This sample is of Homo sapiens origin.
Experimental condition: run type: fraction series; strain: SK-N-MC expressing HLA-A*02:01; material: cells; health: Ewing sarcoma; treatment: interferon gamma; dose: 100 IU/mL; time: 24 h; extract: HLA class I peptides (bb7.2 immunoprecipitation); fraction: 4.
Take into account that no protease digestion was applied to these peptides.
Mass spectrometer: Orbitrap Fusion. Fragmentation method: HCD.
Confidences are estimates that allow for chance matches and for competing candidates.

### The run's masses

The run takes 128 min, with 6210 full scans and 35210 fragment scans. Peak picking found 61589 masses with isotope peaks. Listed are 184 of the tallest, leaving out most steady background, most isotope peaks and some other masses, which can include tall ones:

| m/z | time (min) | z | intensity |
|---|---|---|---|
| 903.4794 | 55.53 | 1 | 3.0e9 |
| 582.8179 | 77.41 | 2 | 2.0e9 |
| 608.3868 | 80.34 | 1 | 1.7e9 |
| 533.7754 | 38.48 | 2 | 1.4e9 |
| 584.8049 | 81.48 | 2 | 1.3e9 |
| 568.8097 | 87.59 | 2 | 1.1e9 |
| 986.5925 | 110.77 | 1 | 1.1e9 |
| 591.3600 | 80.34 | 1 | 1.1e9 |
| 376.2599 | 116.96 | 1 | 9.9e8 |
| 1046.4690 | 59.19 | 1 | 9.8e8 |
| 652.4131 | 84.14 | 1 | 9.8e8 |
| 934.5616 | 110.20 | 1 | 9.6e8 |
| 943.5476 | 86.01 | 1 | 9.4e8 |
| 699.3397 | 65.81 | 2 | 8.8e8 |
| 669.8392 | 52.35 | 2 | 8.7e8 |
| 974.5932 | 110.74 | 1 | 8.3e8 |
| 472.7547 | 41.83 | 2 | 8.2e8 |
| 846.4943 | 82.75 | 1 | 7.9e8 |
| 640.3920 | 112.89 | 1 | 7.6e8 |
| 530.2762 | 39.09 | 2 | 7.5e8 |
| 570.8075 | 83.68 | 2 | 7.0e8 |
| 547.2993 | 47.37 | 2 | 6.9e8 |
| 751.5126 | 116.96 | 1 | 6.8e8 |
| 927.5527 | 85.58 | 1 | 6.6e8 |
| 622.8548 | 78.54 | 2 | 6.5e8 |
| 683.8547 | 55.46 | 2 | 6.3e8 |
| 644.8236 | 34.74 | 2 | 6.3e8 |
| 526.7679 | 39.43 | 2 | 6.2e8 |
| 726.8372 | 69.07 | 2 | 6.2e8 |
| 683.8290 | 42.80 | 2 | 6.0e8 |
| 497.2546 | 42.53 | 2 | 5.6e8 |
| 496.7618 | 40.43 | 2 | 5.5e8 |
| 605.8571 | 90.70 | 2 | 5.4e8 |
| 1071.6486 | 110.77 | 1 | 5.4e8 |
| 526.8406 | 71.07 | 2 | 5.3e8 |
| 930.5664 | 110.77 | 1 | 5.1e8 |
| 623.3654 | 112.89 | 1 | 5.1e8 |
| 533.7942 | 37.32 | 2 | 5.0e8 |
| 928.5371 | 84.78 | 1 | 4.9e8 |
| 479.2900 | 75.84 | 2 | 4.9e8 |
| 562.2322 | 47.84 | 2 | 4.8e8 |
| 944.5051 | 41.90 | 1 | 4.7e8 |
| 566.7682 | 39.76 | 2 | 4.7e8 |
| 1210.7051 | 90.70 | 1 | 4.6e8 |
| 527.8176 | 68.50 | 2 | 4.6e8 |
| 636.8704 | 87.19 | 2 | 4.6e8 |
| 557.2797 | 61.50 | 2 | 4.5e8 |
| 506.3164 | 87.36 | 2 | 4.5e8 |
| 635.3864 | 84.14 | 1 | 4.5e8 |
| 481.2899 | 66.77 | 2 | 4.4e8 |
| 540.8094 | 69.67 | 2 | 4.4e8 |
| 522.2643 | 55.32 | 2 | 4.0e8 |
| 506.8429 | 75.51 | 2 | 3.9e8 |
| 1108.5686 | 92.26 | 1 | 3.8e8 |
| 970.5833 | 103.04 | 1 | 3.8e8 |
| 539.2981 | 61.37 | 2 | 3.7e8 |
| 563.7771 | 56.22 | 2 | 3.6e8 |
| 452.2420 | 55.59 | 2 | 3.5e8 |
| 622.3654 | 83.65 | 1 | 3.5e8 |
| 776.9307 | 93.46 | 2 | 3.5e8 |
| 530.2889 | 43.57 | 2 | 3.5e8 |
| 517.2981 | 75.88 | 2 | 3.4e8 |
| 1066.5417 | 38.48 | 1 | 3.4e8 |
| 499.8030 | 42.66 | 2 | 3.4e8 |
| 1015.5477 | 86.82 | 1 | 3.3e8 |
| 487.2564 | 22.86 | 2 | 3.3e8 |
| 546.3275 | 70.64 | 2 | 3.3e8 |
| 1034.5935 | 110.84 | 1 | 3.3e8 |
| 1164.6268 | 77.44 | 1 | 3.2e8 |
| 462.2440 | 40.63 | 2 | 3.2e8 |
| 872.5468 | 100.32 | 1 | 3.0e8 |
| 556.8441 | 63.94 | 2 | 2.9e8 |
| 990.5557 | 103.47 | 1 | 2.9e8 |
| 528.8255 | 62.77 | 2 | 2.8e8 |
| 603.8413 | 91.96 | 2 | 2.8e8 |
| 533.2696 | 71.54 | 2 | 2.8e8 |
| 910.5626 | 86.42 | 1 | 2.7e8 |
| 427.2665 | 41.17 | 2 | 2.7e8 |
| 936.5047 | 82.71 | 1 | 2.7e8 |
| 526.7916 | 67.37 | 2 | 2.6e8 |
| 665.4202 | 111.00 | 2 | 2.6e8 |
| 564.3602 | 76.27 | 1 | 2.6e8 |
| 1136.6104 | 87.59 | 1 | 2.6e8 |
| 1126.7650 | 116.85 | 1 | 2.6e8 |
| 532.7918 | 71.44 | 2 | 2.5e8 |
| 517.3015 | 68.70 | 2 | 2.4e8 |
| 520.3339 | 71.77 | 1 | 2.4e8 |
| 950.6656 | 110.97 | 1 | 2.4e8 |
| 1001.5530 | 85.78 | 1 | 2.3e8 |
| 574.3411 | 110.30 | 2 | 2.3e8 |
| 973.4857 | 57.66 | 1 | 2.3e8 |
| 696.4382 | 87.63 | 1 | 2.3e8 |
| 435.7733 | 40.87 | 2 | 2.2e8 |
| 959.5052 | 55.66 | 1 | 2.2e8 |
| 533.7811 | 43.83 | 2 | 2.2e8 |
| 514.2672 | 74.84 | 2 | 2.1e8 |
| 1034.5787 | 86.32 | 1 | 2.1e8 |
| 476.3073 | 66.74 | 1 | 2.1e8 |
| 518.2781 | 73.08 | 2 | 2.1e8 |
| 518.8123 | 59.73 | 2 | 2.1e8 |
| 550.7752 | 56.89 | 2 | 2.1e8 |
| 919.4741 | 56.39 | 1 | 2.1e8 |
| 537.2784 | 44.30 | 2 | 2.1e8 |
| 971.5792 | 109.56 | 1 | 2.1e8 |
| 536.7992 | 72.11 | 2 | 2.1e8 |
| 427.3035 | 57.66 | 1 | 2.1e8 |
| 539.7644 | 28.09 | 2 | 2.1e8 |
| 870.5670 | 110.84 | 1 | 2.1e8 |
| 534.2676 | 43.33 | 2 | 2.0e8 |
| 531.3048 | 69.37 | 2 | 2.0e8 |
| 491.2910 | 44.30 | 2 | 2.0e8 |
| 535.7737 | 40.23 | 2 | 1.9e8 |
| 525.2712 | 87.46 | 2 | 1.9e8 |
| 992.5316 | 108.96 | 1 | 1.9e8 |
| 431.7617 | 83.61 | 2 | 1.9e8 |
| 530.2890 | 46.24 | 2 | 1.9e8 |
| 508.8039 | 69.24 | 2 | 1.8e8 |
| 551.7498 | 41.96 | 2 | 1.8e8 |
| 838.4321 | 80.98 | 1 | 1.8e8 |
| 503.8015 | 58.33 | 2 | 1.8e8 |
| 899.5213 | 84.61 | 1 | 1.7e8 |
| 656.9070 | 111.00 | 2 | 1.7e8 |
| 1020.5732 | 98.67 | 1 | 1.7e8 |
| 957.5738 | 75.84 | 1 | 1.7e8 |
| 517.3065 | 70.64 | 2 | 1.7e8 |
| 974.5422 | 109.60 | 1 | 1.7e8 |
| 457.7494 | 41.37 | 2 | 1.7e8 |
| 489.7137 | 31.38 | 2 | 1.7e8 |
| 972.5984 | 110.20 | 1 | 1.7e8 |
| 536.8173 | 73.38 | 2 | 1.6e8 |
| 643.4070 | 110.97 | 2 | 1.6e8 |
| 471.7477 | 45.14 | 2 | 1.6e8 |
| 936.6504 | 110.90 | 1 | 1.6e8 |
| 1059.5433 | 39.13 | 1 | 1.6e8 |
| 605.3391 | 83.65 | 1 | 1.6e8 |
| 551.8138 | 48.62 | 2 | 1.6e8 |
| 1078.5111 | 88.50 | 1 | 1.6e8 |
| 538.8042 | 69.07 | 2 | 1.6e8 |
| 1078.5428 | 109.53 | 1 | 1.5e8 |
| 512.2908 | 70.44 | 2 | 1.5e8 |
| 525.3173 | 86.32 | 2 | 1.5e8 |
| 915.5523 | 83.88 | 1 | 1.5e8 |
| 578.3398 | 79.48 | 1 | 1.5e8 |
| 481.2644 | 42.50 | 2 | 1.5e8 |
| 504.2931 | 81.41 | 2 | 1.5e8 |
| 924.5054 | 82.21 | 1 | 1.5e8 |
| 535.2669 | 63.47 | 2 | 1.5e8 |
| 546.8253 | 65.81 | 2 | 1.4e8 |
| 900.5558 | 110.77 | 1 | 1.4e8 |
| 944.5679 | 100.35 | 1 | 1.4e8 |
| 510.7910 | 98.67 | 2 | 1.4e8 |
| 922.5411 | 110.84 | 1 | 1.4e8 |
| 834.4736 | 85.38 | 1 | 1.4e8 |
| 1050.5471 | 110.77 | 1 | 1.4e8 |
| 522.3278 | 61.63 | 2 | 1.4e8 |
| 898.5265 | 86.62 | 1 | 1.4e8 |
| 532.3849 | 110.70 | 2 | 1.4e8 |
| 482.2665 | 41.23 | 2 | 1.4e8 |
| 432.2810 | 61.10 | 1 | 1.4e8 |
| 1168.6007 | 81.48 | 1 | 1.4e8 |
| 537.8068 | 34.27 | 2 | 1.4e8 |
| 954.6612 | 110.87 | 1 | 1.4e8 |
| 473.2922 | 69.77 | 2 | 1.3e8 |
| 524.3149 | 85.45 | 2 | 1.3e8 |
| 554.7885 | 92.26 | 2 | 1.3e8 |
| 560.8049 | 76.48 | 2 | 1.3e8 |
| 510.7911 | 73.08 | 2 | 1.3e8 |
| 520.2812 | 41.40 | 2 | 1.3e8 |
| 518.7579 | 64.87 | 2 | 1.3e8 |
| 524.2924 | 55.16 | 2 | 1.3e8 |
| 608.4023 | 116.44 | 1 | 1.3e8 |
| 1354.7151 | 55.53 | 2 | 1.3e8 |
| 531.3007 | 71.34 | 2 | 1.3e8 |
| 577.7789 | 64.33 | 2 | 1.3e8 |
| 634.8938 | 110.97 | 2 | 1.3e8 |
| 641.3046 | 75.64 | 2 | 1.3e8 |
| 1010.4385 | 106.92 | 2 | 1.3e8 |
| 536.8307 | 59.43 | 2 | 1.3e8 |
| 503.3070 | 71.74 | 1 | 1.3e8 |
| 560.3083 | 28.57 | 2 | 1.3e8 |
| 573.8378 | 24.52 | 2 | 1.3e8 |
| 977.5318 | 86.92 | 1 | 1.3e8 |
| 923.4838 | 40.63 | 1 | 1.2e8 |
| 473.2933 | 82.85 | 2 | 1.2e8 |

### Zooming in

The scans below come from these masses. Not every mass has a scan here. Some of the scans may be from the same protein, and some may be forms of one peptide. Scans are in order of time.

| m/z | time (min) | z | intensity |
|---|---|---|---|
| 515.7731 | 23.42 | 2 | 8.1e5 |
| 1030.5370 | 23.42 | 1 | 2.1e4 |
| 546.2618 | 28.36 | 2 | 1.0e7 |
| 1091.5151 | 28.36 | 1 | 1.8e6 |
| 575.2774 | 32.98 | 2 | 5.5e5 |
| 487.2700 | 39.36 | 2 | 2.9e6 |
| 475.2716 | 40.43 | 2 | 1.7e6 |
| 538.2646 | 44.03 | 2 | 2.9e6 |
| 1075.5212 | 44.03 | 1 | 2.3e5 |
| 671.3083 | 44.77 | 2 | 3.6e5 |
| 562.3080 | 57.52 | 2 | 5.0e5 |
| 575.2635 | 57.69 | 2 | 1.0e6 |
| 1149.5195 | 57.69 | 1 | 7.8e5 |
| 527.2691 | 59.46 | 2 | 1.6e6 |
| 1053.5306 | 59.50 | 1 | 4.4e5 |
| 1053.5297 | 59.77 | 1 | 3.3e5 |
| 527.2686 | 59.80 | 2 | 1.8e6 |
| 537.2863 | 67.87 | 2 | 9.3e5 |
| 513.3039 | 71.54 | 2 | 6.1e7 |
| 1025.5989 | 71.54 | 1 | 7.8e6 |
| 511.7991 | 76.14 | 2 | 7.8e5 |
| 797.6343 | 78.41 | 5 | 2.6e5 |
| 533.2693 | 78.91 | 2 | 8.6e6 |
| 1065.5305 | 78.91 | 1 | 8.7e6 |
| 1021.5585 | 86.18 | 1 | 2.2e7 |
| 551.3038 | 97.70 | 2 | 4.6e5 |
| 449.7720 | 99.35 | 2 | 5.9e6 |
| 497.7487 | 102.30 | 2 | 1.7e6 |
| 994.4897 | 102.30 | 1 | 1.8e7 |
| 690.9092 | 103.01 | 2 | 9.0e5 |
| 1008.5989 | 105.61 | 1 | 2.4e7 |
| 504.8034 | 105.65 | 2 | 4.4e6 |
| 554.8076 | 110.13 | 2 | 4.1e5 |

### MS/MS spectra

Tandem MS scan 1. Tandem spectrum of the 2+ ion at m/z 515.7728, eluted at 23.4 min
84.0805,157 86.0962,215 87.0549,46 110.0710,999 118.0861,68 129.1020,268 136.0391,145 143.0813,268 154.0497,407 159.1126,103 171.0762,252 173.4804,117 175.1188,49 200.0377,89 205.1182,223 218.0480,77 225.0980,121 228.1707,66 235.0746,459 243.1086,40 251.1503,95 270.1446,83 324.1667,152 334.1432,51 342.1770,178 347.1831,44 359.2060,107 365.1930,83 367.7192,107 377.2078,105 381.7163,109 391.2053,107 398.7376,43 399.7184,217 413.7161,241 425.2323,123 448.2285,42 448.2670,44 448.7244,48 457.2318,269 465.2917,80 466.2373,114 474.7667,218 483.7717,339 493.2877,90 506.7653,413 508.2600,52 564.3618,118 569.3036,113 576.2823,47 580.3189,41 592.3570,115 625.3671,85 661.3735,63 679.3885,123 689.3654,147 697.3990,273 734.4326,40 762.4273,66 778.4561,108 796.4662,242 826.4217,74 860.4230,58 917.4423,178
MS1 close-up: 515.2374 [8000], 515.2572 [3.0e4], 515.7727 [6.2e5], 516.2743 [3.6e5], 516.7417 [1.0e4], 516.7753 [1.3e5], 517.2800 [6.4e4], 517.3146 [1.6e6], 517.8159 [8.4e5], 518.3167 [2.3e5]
Proposed peptide: SM[Oxidation]VKNLHSV
Probability: 0.99
Fragment matches:
84.0805 → Imm-K-NH3
86.0962 → Imm-L/I
87.0549 → Imm-N
110.0710 → Imm-H
118.0861 → y1+
171.0762 → b2-CH4SO+
205.1182 → y2+
225.0980 → internal HS
228.1707 → internal VK
235.0746 → b2+
251.1503 → internal LH
270.1446 → b3-CH4SO+
324.1667 → y3-H2O+
334.1432 → b3+
342.1770 → y3+
365.1930 → internal NLH
398.7376 → y7++
413.7161 → b7++
448.2285 → b8-H2O++
457.2318 → b8++
483.7717 → precursor-CH4SO++
493.2877 → internal KNLH
506.7653 → precursor-H2O++
569.3036 → y5+
576.2823 → b5+
625.3671 → b6-CH4SO+
661.3735 → a6+
679.3885 → y6-H2O+
689.3654 → b6+
697.3990 → y6+
762.4273 → b7-CH4SO+
778.4561 → y7-H2O+
796.4662 → y7+
826.4217 → b7+

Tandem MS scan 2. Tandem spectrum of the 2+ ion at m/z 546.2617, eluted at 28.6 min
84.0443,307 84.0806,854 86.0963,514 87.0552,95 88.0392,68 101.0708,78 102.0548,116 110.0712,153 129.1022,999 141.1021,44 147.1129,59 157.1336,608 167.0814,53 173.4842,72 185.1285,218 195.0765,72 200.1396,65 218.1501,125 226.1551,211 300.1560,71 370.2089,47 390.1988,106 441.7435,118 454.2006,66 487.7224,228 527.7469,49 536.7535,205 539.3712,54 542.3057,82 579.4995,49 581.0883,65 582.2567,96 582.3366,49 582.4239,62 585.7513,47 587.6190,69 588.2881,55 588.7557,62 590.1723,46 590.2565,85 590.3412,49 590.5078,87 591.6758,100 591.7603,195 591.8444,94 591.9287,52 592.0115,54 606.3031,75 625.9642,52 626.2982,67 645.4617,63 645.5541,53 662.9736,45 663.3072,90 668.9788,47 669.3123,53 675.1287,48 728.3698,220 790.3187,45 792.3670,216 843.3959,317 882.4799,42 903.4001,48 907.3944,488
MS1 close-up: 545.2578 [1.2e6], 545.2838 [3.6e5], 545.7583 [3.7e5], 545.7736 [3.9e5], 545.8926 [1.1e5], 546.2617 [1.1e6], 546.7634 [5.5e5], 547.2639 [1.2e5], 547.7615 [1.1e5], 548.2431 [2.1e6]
Proposed peptide: ALDGEM[Oxidation]RNAV
Probability: 0.99
Fragment matches:
84.0443 → Imm-E-H2O
86.0963 → Imm-L/I
87.0552 → Imm-N
88.0392 → Imm-D
102.0548 → Imm-E
157.1336 → a2+
185.1285 → b2+
300.1560 → b3+
454.2006 → y8++
487.7224 → b9++
542.3057 → y5-CH4SO+
606.3031 → y5+
728.3698 → y7-CH4SO+
792.3670 → y7+
843.3959 → y8-CH4SO+
903.4001 → b8+
907.3944 → y8+

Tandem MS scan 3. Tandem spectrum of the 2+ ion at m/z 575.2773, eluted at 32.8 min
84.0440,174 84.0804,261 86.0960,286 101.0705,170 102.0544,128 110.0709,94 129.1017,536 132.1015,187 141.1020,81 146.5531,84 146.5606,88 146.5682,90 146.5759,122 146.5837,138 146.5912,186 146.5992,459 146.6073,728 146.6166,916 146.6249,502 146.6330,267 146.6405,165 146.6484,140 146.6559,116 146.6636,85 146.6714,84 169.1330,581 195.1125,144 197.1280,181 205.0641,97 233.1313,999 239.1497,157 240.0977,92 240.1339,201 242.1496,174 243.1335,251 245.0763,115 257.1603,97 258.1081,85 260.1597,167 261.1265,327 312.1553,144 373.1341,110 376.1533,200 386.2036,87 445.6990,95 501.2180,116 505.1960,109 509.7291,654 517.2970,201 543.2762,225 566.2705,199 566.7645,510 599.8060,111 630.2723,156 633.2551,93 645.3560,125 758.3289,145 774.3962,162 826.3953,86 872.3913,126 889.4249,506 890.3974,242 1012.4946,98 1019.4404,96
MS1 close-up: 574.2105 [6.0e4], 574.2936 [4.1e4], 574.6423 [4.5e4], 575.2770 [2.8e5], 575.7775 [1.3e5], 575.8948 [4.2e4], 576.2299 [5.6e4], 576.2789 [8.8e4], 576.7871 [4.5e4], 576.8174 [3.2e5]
Proposed peptide: M[Oxidation]LDEQKEQL
Probability: 0.99
Fragment matches:
84.0440 → Imm-E-H2O
84.0804 → Imm-K-NH3
86.0960 → Imm-L/I
101.0705 → Imm-Q
102.0544 → Imm-E
132.1015 → y1+
197.1280 → b2-CH4SO+
233.1313 → a2+
242.1496 → y2-H2O+
243.1335 → y2-NH3+
260.1597 → y2+
261.1265 → b2+
312.1553 → b3-CH4SO+
373.1341 → internal DEQ
376.1533 → b3+
386.2036 → internal EQK
445.6990 → b7++
501.2180 → b8-NH3++
505.1960 → b4+
509.7291 → b8++
517.2970 → y4+
543.2762 → precursor-CH4SO++
566.2705 → precursor-H2O++
566.7645 → precursor-NH3++
633.2551 → b5+
645.3560 → y5+
774.3962 → y6+
826.3953 → b7-CH4SO+
889.4249 → y7+
890.3974 → b7+

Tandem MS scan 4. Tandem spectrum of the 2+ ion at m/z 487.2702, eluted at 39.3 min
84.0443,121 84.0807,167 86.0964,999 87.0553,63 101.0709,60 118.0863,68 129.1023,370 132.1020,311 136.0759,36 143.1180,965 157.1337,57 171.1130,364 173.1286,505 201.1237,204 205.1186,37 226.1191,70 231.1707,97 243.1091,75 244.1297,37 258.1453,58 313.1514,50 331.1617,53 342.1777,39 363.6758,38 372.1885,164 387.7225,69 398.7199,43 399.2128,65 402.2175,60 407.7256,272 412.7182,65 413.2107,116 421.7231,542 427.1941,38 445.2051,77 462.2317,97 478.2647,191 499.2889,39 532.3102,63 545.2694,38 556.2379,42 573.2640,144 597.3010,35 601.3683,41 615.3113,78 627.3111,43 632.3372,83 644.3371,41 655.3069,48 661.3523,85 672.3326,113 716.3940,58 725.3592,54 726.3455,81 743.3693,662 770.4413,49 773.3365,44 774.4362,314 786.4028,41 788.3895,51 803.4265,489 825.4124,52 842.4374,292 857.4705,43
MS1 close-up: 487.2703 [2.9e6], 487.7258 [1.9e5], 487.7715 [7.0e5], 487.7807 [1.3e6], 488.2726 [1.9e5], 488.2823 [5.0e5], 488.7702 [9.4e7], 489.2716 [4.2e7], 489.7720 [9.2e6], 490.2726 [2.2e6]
Proposed peptide: GLSDKNQVL
Probability: 0.99
Fragment matches:
84.0443 → Imm-Q-NH3
84.0807 → Imm-K-NH3
86.0964 → Imm-L/I
87.0553 → Imm-N
101.0709 → Imm-Q
132.1020 → y1+
143.1180 → a2+
171.1130 → b2+
231.1707 → y2+
243.1091 → internal NQ
244.1297 → internal DK
258.1453 → b3+
313.1514 → internal SDK-H2O
331.1617 → internal SDK
342.1777 → internal NQV
363.6758 → b7-NH3++
372.1885 → b7++
402.2175 → y7++
412.7182 → b8-H2O++
413.2107 → b8-NH3++
421.7231 → b8++
445.2051 → internal SDKN
478.2647 → precursor-H2O++
597.3010 → b6-H2O+
601.3683 → y5+
615.3113 → b6+
716.3940 → y6+
725.3592 → b7-H2O+
726.3455 → b7-NH3+
743.3693 → b7+
786.4028 → y7-NH3+
803.4265 → y7+
825.4124 → b8-NH3+
842.4374 → b8+
Apparently also in the isolation window: SILEKQASV (2+, m/z 487.78): y1+ 118.0863, b2+ 201.1237, y2+ 205.1186, y5+ 532.3102, y6+ 661.3523, b7+ 770.4413, y7+ 774.4362, b8+ 857.4705

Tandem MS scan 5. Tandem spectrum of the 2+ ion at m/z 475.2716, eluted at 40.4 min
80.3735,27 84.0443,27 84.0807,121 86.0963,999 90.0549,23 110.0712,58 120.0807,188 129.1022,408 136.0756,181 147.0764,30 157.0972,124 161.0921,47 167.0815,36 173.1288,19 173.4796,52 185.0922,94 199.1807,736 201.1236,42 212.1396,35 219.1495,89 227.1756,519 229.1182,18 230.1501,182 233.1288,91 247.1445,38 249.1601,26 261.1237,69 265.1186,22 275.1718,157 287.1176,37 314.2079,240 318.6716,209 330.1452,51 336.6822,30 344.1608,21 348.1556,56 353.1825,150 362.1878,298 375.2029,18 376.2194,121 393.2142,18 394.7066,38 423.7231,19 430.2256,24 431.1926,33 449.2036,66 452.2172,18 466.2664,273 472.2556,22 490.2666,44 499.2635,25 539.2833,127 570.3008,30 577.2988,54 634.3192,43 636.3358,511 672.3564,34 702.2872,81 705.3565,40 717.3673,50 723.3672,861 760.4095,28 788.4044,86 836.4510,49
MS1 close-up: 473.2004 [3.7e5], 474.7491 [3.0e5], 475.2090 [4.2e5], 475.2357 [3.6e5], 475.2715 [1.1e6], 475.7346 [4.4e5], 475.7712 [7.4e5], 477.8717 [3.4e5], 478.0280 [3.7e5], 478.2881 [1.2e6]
Proposed peptide: LLSPYTKGA
Probability: 0.99
Fragment matches:
84.0807 → Imm-K-NH3
86.0963 → Imm-L/I
90.0549 → y1+
136.0756 → Imm-Y
147.0764 → y2+
157.0972 → internal SP-CO
167.0815 → internal SP-H2O
173.1288 → internal LS-CO
185.0922 → internal SP
199.1807 → a2+
201.1236 → internal LS
212.1396 → internal TK-H2O
227.1756 → b2+
230.1501 → internal TK
233.1288 → internal PY-CO
261.1237 → internal PY
265.1186 → internal YT
275.1718 → y3+
314.2079 → b3+
318.6716 → y6++
330.1452 → internal SPY-H2O
348.1556 → internal SPY
353.1825 → y7-H2O++
362.1878 → y7++
375.2029 → internal YTK-H2O
376.2194 → y4+
393.2142 → internal YTK
449.2036 → internal SPYT
466.2664 → precursor-H2O++
490.2666 → internal PYTK
539.2833 → y5+
636.3358 → y6+
705.3565 → y7-H2O+
723.3672 → y7+
836.4510 → y8+

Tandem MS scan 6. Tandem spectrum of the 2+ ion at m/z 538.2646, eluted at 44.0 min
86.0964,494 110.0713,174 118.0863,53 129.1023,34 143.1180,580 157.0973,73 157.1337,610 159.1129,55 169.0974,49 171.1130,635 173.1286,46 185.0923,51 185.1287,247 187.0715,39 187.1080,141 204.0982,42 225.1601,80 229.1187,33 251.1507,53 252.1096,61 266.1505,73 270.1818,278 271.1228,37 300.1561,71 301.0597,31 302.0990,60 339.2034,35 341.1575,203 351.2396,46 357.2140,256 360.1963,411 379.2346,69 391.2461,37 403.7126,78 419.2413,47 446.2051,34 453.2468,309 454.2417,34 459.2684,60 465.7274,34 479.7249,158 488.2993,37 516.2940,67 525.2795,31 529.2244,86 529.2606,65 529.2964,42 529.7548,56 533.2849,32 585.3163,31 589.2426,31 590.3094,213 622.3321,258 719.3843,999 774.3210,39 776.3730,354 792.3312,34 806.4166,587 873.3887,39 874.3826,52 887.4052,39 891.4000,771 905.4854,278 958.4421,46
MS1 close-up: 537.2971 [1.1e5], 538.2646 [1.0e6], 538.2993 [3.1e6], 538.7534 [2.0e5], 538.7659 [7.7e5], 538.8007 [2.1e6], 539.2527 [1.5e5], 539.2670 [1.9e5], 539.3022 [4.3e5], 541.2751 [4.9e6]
Against scan 2, the neutral mass is about 15.99 Da lighter. Recurring here: that scan's b2+ and b3+. Shifted by that mass, divided by the ion's charge: scan 2's b8+ to 887.4052, b9++ to 479.7249, y5+ to 590.3094, y7+ to 776.3730, y8+ to 891.4000.
Proposed peptide: ALDGEMRNAV
Probability: 0.99
Fragment matches:
86.0964 → Imm-L/I
118.0863 → y1+
157.1337 → a2+
171.1130 → y2-H2O+
185.1287 → b2+
300.1561 → b3+
302.0990 → internal DGE
446.2051 → y8++
459.2684 → y4+
479.7249 → b9++
529.2606 → precursor-H2O++
529.7548 → precursor-NH3++
590.3094 → y5+
776.3730 → y7+
873.3887 → y8-H2O+
887.4052 → b8+
891.4000 → y8+
958.4421 → b9+

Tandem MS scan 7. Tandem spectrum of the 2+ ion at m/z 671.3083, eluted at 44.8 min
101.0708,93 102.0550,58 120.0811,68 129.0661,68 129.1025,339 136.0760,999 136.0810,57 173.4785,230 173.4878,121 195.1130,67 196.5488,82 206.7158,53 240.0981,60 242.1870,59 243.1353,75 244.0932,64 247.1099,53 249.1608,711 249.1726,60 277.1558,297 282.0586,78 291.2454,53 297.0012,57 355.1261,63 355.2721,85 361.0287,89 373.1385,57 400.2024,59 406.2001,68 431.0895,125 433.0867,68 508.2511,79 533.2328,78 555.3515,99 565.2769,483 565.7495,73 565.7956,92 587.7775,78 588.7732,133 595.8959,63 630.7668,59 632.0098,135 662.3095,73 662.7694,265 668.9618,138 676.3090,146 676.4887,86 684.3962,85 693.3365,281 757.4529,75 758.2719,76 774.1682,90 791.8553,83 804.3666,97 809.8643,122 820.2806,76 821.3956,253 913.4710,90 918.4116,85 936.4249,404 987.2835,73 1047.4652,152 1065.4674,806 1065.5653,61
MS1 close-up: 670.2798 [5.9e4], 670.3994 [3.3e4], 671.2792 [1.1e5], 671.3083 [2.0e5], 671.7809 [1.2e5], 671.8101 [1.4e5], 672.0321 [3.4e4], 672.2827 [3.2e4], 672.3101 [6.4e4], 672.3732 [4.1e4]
Proposed peptide: YLEDQQGGREF
Probability: 0.99
Fragment matches:
101.0708 → Imm-Q
102.0550 → Imm-E
120.0811 → Imm-F
136.0760 → Imm-Y
243.1353 → internal LE
244.0932 → internal DQ
249.1608 → a2+
277.1558 → b2+
355.1261 → internal EDQ-H2O
373.1385 → internal EDQ
406.2001 → b3+
508.2511 → y4+
533.2328 → y9++
565.2769 → y5+
588.7732 → b10++
662.3095 → precursor-H2O++
676.3090 → y6-NH3+
693.3365 → y6+
804.3666 → y7-NH3+
821.3956 → y7+
918.4116 → y8-H2O+
936.4249 → y8+
1047.4652 → y9-H2O+
1065.4674 → y9+

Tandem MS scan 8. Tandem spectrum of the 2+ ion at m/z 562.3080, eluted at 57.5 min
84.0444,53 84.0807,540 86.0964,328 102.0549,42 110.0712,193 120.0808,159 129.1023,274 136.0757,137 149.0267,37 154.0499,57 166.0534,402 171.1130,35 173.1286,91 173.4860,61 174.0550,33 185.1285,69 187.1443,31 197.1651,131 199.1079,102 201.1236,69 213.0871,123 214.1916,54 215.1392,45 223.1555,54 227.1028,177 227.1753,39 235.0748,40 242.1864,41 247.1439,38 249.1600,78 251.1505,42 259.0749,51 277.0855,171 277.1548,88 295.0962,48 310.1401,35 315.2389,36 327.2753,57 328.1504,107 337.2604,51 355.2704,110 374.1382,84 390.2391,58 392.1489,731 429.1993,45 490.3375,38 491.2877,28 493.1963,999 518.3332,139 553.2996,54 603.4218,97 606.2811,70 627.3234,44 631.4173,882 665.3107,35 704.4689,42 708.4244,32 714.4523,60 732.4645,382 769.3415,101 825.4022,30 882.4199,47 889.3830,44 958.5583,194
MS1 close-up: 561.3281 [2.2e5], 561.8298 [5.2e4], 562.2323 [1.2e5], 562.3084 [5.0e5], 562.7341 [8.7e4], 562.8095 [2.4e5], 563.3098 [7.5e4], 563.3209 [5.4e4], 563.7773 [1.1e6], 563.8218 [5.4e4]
Proposed peptide: KILYITPEM[Oxidation]
Probability: 0.99
Fragment matches:
84.0444 → Imm-E-H2O
84.0807 → Imm-K-NH3
86.0964 → Imm-L/I
102.0549 → Imm-E
136.0757 → Imm-Y
166.0534 → y1+
171.1130 → internal TP-CO
187.1443 → internal IT-CO
199.1079 → internal TP
214.1916 → a2+
215.1392 → internal IT
227.1028 → internal PE
227.1753 → internal IL
242.1864 → b2+
249.1600 → internal LY-CO
277.0855 → y2-H2O+
277.1548 → internal LY
295.0962 → y2+
327.2753 → a3+
328.1504 → y3-CH4SO+
337.2604 → b3-H2O+
355.2704 → b3+
374.1382 → y3-H2O+
390.2391 → internal ILY
392.1489 → y3+
429.1993 → y4-CH4SO+
490.3375 → a4+
491.2877 → internal LYIT
493.1963 → y4+
518.3332 → b4+
553.2996 → precursor-H2O++
603.4218 → a5+
606.2811 → y5+
631.4173 → b5+
704.4689 → a6+
714.4523 → b6-H2O+
732.4645 → b6+
769.3415 → y6+
882.4199 → y7+
958.5583 → b8+

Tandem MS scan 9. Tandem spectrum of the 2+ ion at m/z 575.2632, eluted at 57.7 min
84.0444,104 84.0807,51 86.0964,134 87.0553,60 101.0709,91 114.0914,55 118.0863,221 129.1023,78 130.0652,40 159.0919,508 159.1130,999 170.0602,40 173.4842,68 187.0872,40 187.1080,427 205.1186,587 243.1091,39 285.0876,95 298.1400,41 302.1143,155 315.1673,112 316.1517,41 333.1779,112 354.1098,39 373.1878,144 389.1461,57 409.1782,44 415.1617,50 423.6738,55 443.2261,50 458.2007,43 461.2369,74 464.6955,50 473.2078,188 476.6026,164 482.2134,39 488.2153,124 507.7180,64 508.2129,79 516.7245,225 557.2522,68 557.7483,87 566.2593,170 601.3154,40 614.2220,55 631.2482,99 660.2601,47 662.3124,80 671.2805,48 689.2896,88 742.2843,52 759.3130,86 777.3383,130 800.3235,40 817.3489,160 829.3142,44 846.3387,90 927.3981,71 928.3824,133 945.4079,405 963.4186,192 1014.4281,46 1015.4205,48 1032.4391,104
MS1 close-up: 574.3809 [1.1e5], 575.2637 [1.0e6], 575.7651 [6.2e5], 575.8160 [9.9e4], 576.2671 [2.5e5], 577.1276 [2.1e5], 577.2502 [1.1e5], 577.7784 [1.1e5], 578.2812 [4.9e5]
Proposed peptide: SVWDSNQQSV
Probability: 0.99
Fragment matches:
84.0444 → Imm-Q-NH3
87.0553 → Imm-N
101.0709 → Imm-Q
118.0863 → y1+
159.0919 → Imm-W
159.1130 → a2+
187.1080 → b2+
205.1186 → y2+
243.1091 → internal NQ
302.1143 → internal WD
315.1673 → y3-H2O+
316.1517 → y3-NH3+
333.1779 → y3+
373.1878 → b3+
389.1461 → internal WDS
443.2261 → y4-H2O+
458.2007 → internal SNQQ
461.2369 → y4+
488.2153 → b4+
566.2593 → precursor-H2O++
662.3124 → y6+
671.2805 → b6-H2O+
689.2896 → b6+
777.3383 → y7+
800.3235 → b7-NH3+
817.3489 → b7+
927.3981 → b8-H2O+
928.3824 → b8-NH3+
945.4079 → b8+
963.4186 → y8+
1014.4281 → b9-H2O+
1015.4205 → b9-NH3+
1032.4391 → b9+

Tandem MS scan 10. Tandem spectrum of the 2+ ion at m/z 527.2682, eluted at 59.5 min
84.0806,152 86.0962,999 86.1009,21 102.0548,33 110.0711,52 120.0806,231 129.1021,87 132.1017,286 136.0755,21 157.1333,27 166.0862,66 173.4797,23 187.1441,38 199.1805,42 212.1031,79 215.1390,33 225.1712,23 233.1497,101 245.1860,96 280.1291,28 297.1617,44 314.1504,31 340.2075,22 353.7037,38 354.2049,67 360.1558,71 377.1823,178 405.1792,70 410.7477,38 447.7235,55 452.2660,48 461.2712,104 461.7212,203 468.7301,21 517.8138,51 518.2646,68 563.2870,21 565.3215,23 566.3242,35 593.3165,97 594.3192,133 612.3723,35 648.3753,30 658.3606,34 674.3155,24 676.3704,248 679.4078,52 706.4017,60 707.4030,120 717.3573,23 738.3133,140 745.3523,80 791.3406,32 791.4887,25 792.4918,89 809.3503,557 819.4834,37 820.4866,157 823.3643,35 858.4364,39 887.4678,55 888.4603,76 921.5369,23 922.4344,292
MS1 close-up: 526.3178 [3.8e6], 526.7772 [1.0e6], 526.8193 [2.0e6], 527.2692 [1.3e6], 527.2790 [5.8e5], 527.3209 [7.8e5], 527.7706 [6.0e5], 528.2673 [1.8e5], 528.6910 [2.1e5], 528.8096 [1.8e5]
Proposed peptide: KM[Oxidation]FEGEALL
Probability: 0.90
Fragment matches:
84.0806 → Imm-K-NH3
86.0962 → Imm-L/I
102.0548 → Imm-E
120.0806 → Imm-F
132.1017 → y1+
245.1860 → y2+
405.1792 → b7++
461.7212 → b8++
518.2646 → precursor-H2O++
674.3155 → b6-CH4SO+
738.3133 → b6+
745.3523 → b7-CH4SO+
791.3406 → b7-H2O+
809.3503 → b7+
858.4364 → b8-CH4SO+
922.4344 → b8+

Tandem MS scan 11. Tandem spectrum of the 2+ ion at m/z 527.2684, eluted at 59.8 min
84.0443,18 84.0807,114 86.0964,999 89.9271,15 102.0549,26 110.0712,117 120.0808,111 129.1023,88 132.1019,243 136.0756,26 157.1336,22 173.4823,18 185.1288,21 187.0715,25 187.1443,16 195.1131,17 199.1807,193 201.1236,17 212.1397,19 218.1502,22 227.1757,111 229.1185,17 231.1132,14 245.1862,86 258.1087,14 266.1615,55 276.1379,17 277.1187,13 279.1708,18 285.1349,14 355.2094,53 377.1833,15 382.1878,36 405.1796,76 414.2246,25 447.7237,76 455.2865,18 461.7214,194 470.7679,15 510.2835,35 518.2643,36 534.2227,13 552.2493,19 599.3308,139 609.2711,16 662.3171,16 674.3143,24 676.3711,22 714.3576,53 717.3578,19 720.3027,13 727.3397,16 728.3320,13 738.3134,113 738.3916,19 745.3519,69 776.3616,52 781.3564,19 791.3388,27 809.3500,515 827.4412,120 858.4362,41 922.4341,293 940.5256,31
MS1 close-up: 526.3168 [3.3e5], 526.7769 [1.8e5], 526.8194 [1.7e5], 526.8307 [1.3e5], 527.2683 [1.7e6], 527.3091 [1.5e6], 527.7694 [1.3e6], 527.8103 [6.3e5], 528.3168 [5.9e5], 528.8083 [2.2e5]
Same precursor as scan 10 and at about the same time. The peaks in common include that scan's b6+, b7+, b7++, b8+, b8++, y1+ and y2+.
Proposed peptide: KM[Oxidation]FEGEALL
Probability: 0.99
Fragment matches:
84.0443 → Imm-E-H2O
84.0807 → Imm-K-NH3
86.0964 → Imm-L/I
102.0549 → Imm-E
120.0808 → Imm-F
132.1019 → y1+
157.1336 → internal AL-CO
185.1288 → internal AL
187.0715 → internal EG
212.1397 → b2-CH4SO+
245.1862 → y2+
258.1087 → internal GEA
276.1379 → b2+
277.1187 → internal FE
405.1796 → b7++
461.7214 → b8++
518.2643 → precursor-H2O++
552.2493 → b4+
609.2711 → b5+
674.3143 → b6-CH4SO+
720.3027 → b6-H2O+
738.3134 → b6+
745.3519 → b7-CH4SO+
781.3564 → a7+
791.3388 → b7-H2O+
809.3500 → b7+
858.4362 → b8-CH4SO+
922.4341 → b8+
Apparently also in the isolation window: ILIDPFHKA (2+, m/z 527.31): y2+ 218.1502, b2+ 227.1757, y3+ 355.2094, b4+ 455.2865, y5+ 599.3308, y6+ 714.3576, y7+ 827.4412, y8+ 940.5256

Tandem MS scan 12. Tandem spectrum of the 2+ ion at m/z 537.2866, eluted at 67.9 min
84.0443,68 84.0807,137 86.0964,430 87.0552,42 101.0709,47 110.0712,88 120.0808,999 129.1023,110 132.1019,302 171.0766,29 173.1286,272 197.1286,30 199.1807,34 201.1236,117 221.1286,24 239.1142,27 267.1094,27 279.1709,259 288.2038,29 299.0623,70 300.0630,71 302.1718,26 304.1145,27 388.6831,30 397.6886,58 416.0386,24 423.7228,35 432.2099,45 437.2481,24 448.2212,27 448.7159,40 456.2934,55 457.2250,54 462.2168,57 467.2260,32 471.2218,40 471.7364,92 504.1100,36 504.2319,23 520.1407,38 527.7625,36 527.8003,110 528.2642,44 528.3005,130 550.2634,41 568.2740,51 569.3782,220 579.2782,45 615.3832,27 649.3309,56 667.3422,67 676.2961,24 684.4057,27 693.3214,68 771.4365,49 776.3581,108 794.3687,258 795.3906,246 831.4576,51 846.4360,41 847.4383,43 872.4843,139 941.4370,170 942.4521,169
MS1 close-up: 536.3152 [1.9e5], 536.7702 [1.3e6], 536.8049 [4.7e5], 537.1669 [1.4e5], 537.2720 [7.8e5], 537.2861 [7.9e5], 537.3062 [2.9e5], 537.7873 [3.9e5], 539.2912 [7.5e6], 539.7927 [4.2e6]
Proposed peptide: SLEHTVQFL
Probability: 0.99
Fragment matches:
84.0443 → Imm-E-H2O
86.0964 → Imm-L/I
101.0709 → Imm-Q
110.0712 → Imm-H
120.0808 → Imm-F
132.1019 → y1+
173.1286 → a2+
201.1236 → b2+
239.1142 → internal HT
267.1094 → internal EH
279.1709 → y2+
302.1718 → a3+
467.2260 → b4+
471.7364 → b8++
550.2634 → b5-H2O+
568.2740 → b5+
649.3309 → b6-H2O+
667.3422 → b6+
Apparently also in the isolation window: KTSDFNTFL (2+, m/z 536.77): b4+ 432.2099, b5+ 579.2782, b6+ 693.3214, b7+ 794.3687, b8+ 941.4370

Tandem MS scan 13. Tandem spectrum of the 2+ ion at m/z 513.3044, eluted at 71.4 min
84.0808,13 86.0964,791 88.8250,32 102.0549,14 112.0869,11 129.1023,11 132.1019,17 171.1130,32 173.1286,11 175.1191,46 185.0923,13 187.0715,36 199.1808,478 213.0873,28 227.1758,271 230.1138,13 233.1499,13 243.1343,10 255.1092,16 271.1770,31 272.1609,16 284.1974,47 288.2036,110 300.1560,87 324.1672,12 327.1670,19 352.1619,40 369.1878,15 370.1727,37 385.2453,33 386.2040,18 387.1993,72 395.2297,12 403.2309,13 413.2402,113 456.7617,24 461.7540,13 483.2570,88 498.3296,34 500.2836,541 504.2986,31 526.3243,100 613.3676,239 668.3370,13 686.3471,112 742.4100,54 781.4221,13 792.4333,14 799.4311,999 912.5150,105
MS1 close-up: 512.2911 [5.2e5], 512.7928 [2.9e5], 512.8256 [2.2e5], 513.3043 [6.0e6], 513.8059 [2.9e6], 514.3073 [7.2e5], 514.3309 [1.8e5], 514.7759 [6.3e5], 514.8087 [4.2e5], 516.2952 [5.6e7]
Proposed peptide: LLGEIPDRL
Probability: 0.99
Fragment matches:
86.0964 → Imm-L/I
102.0549 → Imm-E
112.0869 → Imm-R-NH3
132.1019 → y1+
171.1130 → internal LG
185.0923 → internal PD-CO
187.0715 → internal GE
199.1808 → a2+
213.0873 → internal PD
227.1758 → b2+
243.1343 → internal EI
271.1770 → y2-NH3+
284.1974 → b3+
288.2036 → y2+
300.1560 → internal LGE
369.1878 → internal PDR
385.2453 → a4+
386.2040 → y3-NH3+
395.2297 → b4-H2O+
403.2309 → y3+
413.2402 → b4+
456.7617 → y8++
483.2570 → y4-NH3+
498.3296 → a5+
500.2836 → y4+
504.2986 → precursor-H2O++
526.3243 → b5+
613.3676 → y5+
742.4100 → y6+
781.4221 → y7-H2O+
799.4311 → y7+
912.5150 → y8+

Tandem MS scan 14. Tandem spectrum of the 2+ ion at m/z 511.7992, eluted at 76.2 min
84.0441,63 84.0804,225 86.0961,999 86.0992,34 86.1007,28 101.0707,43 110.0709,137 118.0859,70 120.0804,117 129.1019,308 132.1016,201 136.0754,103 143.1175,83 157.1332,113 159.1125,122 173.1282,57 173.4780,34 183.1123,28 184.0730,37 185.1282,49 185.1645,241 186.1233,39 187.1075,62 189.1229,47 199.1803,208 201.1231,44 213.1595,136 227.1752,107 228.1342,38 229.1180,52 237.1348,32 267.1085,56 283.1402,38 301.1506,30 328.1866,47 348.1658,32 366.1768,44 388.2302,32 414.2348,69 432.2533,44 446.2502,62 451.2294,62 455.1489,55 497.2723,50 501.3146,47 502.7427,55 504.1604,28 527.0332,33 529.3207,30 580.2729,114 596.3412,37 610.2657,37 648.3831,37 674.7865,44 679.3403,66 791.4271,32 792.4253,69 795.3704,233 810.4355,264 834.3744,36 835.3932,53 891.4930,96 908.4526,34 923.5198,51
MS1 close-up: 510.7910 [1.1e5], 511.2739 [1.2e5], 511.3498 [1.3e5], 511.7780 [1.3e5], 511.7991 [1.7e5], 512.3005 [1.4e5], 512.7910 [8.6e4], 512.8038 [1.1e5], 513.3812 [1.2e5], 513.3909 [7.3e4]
Proposed peptide: VLDVVHEVL
Probability: 0.95
Fragment matches:
84.0441 → Imm-E-H2O
86.0961 → Imm-L/I
110.0709 → Imm-H
132.1016 → y1+
185.1645 → a2+
201.1231 → internal LD-CO
213.1595 → b2+
229.1180 → internal LD
237.1348 → internal VH
267.1085 → internal HE
328.1866 → b3+
348.1658 → internal VHE-H2O
366.1768 → internal VHE
446.2502 → b8++
451.2294 → internal DVVH
497.2723 → y4+
596.3412 → y5+
792.4253 → b7+
810.4355 → y7+
891.4930 → b8+
923.5198 → y8+

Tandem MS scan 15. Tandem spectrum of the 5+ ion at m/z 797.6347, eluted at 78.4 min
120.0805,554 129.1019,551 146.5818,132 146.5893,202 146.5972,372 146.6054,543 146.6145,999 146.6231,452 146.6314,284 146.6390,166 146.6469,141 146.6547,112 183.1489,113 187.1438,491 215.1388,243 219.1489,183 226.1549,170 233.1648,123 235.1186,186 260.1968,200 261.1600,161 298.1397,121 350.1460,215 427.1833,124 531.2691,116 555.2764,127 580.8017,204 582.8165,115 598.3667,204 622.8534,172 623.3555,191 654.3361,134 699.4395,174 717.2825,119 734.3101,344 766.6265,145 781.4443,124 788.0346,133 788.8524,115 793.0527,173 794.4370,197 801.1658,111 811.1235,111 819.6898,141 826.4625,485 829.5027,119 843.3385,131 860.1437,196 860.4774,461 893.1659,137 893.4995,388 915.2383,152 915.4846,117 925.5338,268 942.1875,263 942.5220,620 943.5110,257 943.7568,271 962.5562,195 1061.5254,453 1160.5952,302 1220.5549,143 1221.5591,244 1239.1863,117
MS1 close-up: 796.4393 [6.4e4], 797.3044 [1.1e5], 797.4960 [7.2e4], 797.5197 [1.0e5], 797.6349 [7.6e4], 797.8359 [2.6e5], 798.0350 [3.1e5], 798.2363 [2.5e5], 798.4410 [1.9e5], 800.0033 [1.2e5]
Proposed peptide: not identified

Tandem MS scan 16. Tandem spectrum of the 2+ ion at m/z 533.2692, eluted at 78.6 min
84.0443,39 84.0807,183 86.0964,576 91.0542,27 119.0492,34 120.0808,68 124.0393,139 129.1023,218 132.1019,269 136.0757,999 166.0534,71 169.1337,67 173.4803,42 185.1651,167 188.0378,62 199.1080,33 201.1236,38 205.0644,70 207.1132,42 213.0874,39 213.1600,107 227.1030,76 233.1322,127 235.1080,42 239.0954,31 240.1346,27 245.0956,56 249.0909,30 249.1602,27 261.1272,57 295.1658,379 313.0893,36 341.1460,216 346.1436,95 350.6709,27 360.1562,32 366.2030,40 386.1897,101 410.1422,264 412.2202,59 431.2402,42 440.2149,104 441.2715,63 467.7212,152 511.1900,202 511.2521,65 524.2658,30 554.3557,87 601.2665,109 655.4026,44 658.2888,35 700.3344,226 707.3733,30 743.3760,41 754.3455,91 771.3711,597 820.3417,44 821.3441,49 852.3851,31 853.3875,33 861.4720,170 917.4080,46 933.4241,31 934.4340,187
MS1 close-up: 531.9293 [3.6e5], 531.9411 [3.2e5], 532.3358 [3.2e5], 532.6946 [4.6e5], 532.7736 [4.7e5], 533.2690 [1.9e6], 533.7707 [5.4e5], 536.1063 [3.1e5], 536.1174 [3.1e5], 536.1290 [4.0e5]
Proposed peptide: M[Oxidation]LPENVAYL
Probability: 0.99
Fragment matches:
84.0443 → Imm-E-H2O
86.0964 → Imm-L/I
132.1019 → y1+
136.0757 → Imm-Y
199.1080 → internal PE-CO
207.1132 → internal AY-CO
227.1030 → internal PE
233.1322 → a2+
235.1080 → internal AY
261.1272 → b2+
295.1658 → y2+
341.1460 → internal PEN
366.2030 → y3+
440.2149 → internal PENV
511.2521 → internal PENVA
524.2658 → precursor-H2O++
601.2665 → b5+
700.3344 → b6+
707.3733 → b7-CH4SO+
743.3760 → a7+
754.3455 → b7-NH3+
771.3711 → b7+
917.4080 → b8-NH3+
934.4340 → b8+

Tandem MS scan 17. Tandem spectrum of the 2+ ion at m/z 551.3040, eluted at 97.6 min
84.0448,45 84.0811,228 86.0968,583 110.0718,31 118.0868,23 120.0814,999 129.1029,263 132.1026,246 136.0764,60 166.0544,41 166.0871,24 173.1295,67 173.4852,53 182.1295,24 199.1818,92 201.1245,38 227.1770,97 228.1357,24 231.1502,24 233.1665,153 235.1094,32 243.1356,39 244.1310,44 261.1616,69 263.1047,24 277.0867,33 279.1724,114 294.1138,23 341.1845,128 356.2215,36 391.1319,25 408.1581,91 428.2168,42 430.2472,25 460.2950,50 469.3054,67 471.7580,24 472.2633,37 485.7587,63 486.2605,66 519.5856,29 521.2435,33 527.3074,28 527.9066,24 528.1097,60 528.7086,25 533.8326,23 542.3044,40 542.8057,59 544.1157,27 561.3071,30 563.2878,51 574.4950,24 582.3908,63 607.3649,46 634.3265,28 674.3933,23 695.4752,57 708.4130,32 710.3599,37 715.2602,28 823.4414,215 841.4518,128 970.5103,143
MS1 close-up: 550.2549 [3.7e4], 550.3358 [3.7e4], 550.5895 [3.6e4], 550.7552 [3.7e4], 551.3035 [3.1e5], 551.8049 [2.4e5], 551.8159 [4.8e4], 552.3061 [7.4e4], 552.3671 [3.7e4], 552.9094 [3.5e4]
Proposed peptide: FLKAFTDFL
Probability: 0.99
Fragment matches:
84.0811 → Imm-K-NH3
86.0968 → Imm-L/I
120.0814 → Imm-F
132.1026 → y1+
233.1665 → a2+
235.1094 → internal DF-CO
261.1616 → b2+
263.1047 → internal DF
279.1724 → y2+
460.2950 → b4+
485.7587 → b8++
486.2605 → b8++ isotope
542.3044 → precursor-H2O++
607.3649 → b5+
708.4130 → b6+
823.4414 → b7+
841.4518 → y7+
970.5103 → b8+

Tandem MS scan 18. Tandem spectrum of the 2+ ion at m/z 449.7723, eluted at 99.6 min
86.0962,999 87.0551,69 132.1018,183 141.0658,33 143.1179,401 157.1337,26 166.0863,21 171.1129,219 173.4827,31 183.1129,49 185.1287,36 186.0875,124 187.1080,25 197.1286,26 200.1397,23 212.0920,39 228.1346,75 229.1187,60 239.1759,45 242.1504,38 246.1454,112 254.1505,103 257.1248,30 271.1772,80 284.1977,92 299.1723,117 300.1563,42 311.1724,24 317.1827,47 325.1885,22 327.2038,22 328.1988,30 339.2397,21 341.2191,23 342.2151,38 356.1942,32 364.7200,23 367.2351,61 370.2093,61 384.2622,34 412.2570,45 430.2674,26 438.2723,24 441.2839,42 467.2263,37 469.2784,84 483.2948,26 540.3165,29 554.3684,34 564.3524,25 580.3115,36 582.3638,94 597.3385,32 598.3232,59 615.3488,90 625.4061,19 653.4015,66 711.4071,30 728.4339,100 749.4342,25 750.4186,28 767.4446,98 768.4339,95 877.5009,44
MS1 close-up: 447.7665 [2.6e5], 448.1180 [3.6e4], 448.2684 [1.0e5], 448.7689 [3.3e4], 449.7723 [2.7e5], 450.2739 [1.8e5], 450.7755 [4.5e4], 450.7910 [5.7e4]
Proposed peptide: GLLGGALANL
Probability: 0.50
Alternative assignments: AVINALANI (0.50)
Fragment matches (top candidate):
86.0962 → Imm-L/I
87.0551 → Imm-N
132.1018 → y1+
143.1179 → a2+
157.1337 → internal AL-CO
171.1129 → b2+
185.1287 → internal AL
186.0875 → internal AN
228.1346 → y2-H2O+
229.1187 → y2-NH3+
242.1504 → internal GAL
246.1454 → y2+
284.1977 → b3+
299.1723 → y3-H2O+
300.1563 → y3-NH3+
317.1827 → y3+
341.2191 → b4+
370.2093 → internal ALAN
412.2570 → y4-H2O+
430.2674 → y4+
441.2839 → a6+
469.2784 → b6+
554.3684 → a7+
564.3524 → b7-H2O+
582.3638 → b7+
598.3232 → y7-NH3+
615.3488 → y7+
625.4061 → a8+
653.4015 → b8+
711.4071 → y8-NH3+
728.4339 → y8+
749.4342 → b9-H2O+
750.4186 → b9-NH3+
767.4446 → b9+

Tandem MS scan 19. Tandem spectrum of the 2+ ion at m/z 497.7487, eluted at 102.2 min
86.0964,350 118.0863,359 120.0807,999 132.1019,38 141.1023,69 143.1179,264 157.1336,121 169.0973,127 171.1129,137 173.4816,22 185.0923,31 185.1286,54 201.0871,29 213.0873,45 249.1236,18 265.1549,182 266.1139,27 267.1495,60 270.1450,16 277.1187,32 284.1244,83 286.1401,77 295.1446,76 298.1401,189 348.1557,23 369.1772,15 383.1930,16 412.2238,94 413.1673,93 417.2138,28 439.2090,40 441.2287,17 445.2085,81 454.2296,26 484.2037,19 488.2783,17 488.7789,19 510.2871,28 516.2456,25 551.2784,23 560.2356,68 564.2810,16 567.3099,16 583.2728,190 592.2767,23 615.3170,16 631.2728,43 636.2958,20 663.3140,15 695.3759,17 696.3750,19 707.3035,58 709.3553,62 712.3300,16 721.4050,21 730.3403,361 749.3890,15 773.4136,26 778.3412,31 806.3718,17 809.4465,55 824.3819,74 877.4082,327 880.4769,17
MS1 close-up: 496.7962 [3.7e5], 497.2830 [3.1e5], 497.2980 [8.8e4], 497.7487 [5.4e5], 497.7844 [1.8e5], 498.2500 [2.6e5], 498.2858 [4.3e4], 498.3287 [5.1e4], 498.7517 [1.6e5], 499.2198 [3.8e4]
Proposed peptide: AVDPAEFFV
Probability: 0.99
Fragment matches:
118.0863 → y1+
120.0807 → Imm-F
141.1023 → internal PA-CO
143.1179 → a2+
169.0973 → internal PA
171.1129 → b2+
185.0923 → internal DP-CO
201.0871 → internal AE
213.0873 → internal DP
249.1236 → internal EF-CO
265.1549 → y2+
267.1495 → internal FF-CO
277.1187 → internal EF
284.1244 → internal DPA
286.1401 → b3+
295.1446 → internal FF
298.1401 → internal PAE
348.1557 → internal AEF
383.1930 → b4+
412.2238 → y3+
413.1673 → internal DPAE
445.2085 → internal PAEF
454.2296 → b5+
583.2728 → b6+
592.2767 → internal PAEFF
709.3553 → y6+
712.3300 → b7-H2O+
730.3403 → b7+
806.3718 → y7-H2O+
824.3819 → y7+
877.4082 → b8+

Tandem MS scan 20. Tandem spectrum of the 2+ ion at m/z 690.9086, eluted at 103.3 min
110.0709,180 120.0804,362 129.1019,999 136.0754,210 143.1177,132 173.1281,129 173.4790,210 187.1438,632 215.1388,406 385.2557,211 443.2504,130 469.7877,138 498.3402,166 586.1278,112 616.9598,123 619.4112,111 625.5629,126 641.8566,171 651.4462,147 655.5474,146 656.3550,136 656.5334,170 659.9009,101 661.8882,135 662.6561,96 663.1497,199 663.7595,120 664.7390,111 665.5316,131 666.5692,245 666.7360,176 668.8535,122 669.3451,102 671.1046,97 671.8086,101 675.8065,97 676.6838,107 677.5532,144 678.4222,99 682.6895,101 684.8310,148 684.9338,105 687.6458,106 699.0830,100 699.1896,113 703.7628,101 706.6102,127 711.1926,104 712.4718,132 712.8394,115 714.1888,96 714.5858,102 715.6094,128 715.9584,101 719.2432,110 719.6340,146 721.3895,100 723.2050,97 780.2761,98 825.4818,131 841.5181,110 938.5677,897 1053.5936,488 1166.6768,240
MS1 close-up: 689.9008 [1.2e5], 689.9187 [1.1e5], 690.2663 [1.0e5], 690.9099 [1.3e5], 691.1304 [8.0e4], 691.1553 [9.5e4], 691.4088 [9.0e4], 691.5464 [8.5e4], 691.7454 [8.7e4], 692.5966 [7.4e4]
Proposed peptide: TLIDPETLLPRL
Probability: 0.99
Fragment matches:
187.1438 → a2+
215.1388 → b2+
385.2557 → y3+
443.2504 → b4+
469.7877 → y8++
498.3402 → y4+
669.3451 → b6+
712.4718 → y6+
841.5181 → y7+
938.5677 → y8+
1053.5936 → y9+
1166.6768 → y10+

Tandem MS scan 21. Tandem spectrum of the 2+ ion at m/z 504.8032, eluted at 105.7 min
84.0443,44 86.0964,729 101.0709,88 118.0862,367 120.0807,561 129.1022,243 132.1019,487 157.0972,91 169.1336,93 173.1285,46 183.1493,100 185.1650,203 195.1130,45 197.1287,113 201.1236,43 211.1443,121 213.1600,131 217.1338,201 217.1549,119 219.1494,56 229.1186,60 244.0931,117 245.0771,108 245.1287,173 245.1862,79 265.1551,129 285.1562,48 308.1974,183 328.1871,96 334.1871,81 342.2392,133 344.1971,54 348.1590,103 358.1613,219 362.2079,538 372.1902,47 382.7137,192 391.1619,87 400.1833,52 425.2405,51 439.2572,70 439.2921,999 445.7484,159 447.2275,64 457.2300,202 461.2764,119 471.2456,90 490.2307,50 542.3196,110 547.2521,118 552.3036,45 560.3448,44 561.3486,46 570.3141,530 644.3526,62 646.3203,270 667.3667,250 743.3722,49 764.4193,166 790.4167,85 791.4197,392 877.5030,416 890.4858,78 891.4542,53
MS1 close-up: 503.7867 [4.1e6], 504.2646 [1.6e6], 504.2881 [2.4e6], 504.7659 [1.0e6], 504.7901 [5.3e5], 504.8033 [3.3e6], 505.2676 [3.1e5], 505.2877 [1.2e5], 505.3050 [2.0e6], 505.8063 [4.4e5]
Proposed peptide: VLDELPPLI
Probability: 0.99
Fragment matches:
84.0443 → Imm-E-H2O
86.0964 → Imm-L/I
132.1019 → y1+
183.1493 → internal LP-CO
185.1650 → a2+
195.1130 → internal PP
201.1236 → internal LD-CO
211.1443 → internal LP
213.1600 → b2+
229.1186 → internal LD
245.0771 → internal DE
245.1862 → y2+
308.1974 → internal LPP
328.1871 → b3+
342.2392 → y3+
358.1613 → internal LDE
439.2921 → y4+
457.2300 → b4+
471.2456 → internal LDEL
542.3196 → a5+
552.3036 → b5-H2O+
570.3141 → b5+
667.3667 → b6+
764.4193 → b7+
877.5030 → b8+
Apparently also in the isolation window: GVQDFVPFV (2+, m/z 504.26): y1+ 118.0862, b2+ 157.0972, y2+ 265.1551, b3+ 285.1562, y3+ 362.2079, b4+ 400.1833, y4+ 461.2764, b5+ 547.2521, b6+ 646.3203, b7+ 743.3722

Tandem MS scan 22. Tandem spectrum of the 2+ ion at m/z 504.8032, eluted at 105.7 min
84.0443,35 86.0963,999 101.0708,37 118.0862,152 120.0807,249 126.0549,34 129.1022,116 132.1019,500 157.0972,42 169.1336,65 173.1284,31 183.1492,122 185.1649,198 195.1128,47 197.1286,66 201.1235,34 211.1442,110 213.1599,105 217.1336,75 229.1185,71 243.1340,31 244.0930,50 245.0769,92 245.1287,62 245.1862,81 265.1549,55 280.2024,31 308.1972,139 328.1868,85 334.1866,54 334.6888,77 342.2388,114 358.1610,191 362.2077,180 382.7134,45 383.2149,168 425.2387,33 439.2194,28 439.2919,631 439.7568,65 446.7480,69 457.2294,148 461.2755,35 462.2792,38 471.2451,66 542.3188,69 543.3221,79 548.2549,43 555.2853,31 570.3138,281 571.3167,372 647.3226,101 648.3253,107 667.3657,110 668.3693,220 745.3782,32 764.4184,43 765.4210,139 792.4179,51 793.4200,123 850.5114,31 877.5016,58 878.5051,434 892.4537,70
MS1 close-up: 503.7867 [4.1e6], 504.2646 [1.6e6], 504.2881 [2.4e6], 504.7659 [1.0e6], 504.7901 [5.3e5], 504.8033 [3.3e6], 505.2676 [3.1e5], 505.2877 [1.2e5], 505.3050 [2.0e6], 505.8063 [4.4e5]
Same precursor as scan 21 and at about the same time. The peaks in common include scan 21's b5+, b6+, b7+, b8+, y1+, y2+, y3+ and y4+.
Proposed peptide: VLDELPPLI
Probability: 0.99
Fragment matches:
84.0443 → Imm-E-H2O
86.0963 → Imm-L/I
132.1019 → y1+
183.1492 → internal LP-CO
185.1649 → a2+
195.1128 → internal PP
201.1235 → internal LD-CO
211.1442 → internal LP
213.1599 → b2+
229.1185 → internal LD
243.1340 → internal EL
245.0769 → internal DE
245.1862 → y2+
308.1972 → internal LPP
328.1868 → b3+
342.2388 → y3+
358.1610 → internal LDE
439.2194 → b4-H2O+
439.2919 → y4+
457.2294 → b4+
471.2451 → internal LDEL
542.3188 → a5+
570.3138 → b5+
667.3657 → b6+
764.4184 → b7+
877.5016 → b8+

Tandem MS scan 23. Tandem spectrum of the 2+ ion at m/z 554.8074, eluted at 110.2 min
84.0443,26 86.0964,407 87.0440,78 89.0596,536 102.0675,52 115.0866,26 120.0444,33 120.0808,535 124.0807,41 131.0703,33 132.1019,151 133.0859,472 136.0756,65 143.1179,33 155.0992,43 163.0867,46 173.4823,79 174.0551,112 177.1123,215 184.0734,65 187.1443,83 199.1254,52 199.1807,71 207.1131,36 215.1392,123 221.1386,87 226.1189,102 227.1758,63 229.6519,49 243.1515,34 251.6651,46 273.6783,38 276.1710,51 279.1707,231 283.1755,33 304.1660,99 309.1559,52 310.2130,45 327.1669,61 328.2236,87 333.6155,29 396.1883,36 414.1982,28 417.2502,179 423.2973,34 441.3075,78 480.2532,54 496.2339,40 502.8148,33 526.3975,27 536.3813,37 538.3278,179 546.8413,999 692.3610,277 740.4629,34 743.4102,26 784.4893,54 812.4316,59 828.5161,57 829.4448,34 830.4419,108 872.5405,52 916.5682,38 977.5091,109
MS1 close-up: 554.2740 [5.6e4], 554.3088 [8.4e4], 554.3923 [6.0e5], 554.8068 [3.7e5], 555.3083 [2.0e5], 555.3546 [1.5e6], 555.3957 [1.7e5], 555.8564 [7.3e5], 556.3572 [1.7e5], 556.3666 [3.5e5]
Proposed peptide: none found

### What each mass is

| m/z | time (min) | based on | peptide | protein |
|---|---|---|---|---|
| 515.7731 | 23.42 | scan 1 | SM[Oxidation]VKNLHSV | RANBP6 |
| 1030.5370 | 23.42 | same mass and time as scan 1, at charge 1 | SM[Oxidation]VKNLHSV | RANBP6 |
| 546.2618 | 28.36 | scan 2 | ALDGEM[Oxidation]RNAV | FDFT1 |
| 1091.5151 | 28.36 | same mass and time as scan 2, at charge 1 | ALDGEM[Oxidation]RNAV | FDFT1 |
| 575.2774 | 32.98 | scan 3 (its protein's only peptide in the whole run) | M[Oxidation]LDEQKEQL | SNAP23 (rests on one peptide) |
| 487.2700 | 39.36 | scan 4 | GLSDKNQVL | SETD2 |
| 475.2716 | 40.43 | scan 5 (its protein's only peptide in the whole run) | LLSPYTKGA | REEP3 (or a close relative) (rests on one peptide) |
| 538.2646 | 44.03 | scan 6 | ALDGEMRNAV | FDFT1 |
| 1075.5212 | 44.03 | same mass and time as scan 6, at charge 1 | ALDGEMRNAV | FDFT1 |
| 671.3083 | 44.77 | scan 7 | YLEDQQGGREF | FDFT1 |
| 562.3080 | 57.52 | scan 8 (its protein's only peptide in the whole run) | KILYITPEM[Oxidation] | RECQL5 (rests on one peptide) |
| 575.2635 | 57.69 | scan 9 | SVWDSNQQSV | SETD2 |
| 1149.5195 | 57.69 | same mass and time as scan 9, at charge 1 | SVWDSNQQSV | SETD2 |
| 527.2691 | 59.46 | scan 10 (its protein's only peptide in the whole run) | KM[Oxidation]FEGEALL | ZFP69 (rests on one peptide) |
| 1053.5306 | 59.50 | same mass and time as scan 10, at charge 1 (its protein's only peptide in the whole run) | KM[Oxidation]FEGEALL | ZFP69 (rests on one peptide) |
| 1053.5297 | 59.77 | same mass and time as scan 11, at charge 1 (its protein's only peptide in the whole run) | KM[Oxidation]FEGEALL | ZFP69 (rests on one peptide) |
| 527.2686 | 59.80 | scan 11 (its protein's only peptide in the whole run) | KM[Oxidation]FEGEALL | ZFP69 (rests on one peptide) |
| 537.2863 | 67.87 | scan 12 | SLEHTVQFL | N4BP2 |
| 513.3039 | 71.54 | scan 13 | LLGEIPDRL | PSMD3 |
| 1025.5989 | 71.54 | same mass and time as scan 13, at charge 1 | LLGEIPDRL | PSMD3 |
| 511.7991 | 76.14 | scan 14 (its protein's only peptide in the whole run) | VLDVVHEVL | KALRN (rests on one peptide) |
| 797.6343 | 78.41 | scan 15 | unknown | - |
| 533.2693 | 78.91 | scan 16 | M[Oxidation]LPENVAYL | N4BP2 |
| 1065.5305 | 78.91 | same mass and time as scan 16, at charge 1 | M[Oxidation]LPENVAYL | N4BP2 |
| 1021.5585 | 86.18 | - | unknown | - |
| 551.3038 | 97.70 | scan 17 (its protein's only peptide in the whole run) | FLKAFTDFL | ATP11A (rests on one peptide) |
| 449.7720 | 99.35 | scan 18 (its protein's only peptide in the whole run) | GLLGGALANL (uncertain) | UBE2J2, if the peptide is right (rests on one peptide) |
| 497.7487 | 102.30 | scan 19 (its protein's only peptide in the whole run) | AVDPAEFFV | MRPS26 (rests on one peptide) |
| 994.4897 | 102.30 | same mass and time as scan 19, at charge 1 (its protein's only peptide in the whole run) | AVDPAEFFV | MRPS26 (rests on one peptide) |
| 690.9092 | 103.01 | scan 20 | TLIDPETLLPRL | CAND1 |
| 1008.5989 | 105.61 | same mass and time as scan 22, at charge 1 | VLDELPPLI | CAND1 |
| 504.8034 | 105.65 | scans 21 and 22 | VLDELPPLI | CAND1 |
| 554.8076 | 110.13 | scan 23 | unknown | - |

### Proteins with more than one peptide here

- Scans 2, 6 and 7: 2 peptides of Squalene synthase (FDFT1, P37268). These scans cover residues 60-69 and 220-230 of its 417 residues.
- Scans 4 and 9: 2 peptides of Histone-lysine N-methyltransferase SETD2 (SETD2, Q9BYW2). These scans cover residues 1728-1736 and 2271-2280 of its 2564 residues.
- Scans 12 and 16: 2 peptides of NEDD4-binding protein 2 (N4BP2, Q86UW6). These scans cover residues 645-653 and 1551-1559 of its 1770 residues.
- Scans 20, 21 and 22: 2 peptides of Cullin-associated NEDD8-dissociated protein 1 (CAND1, Q86VP6). These scans cover residues 693-701 and 959-970 of its 1230 residues.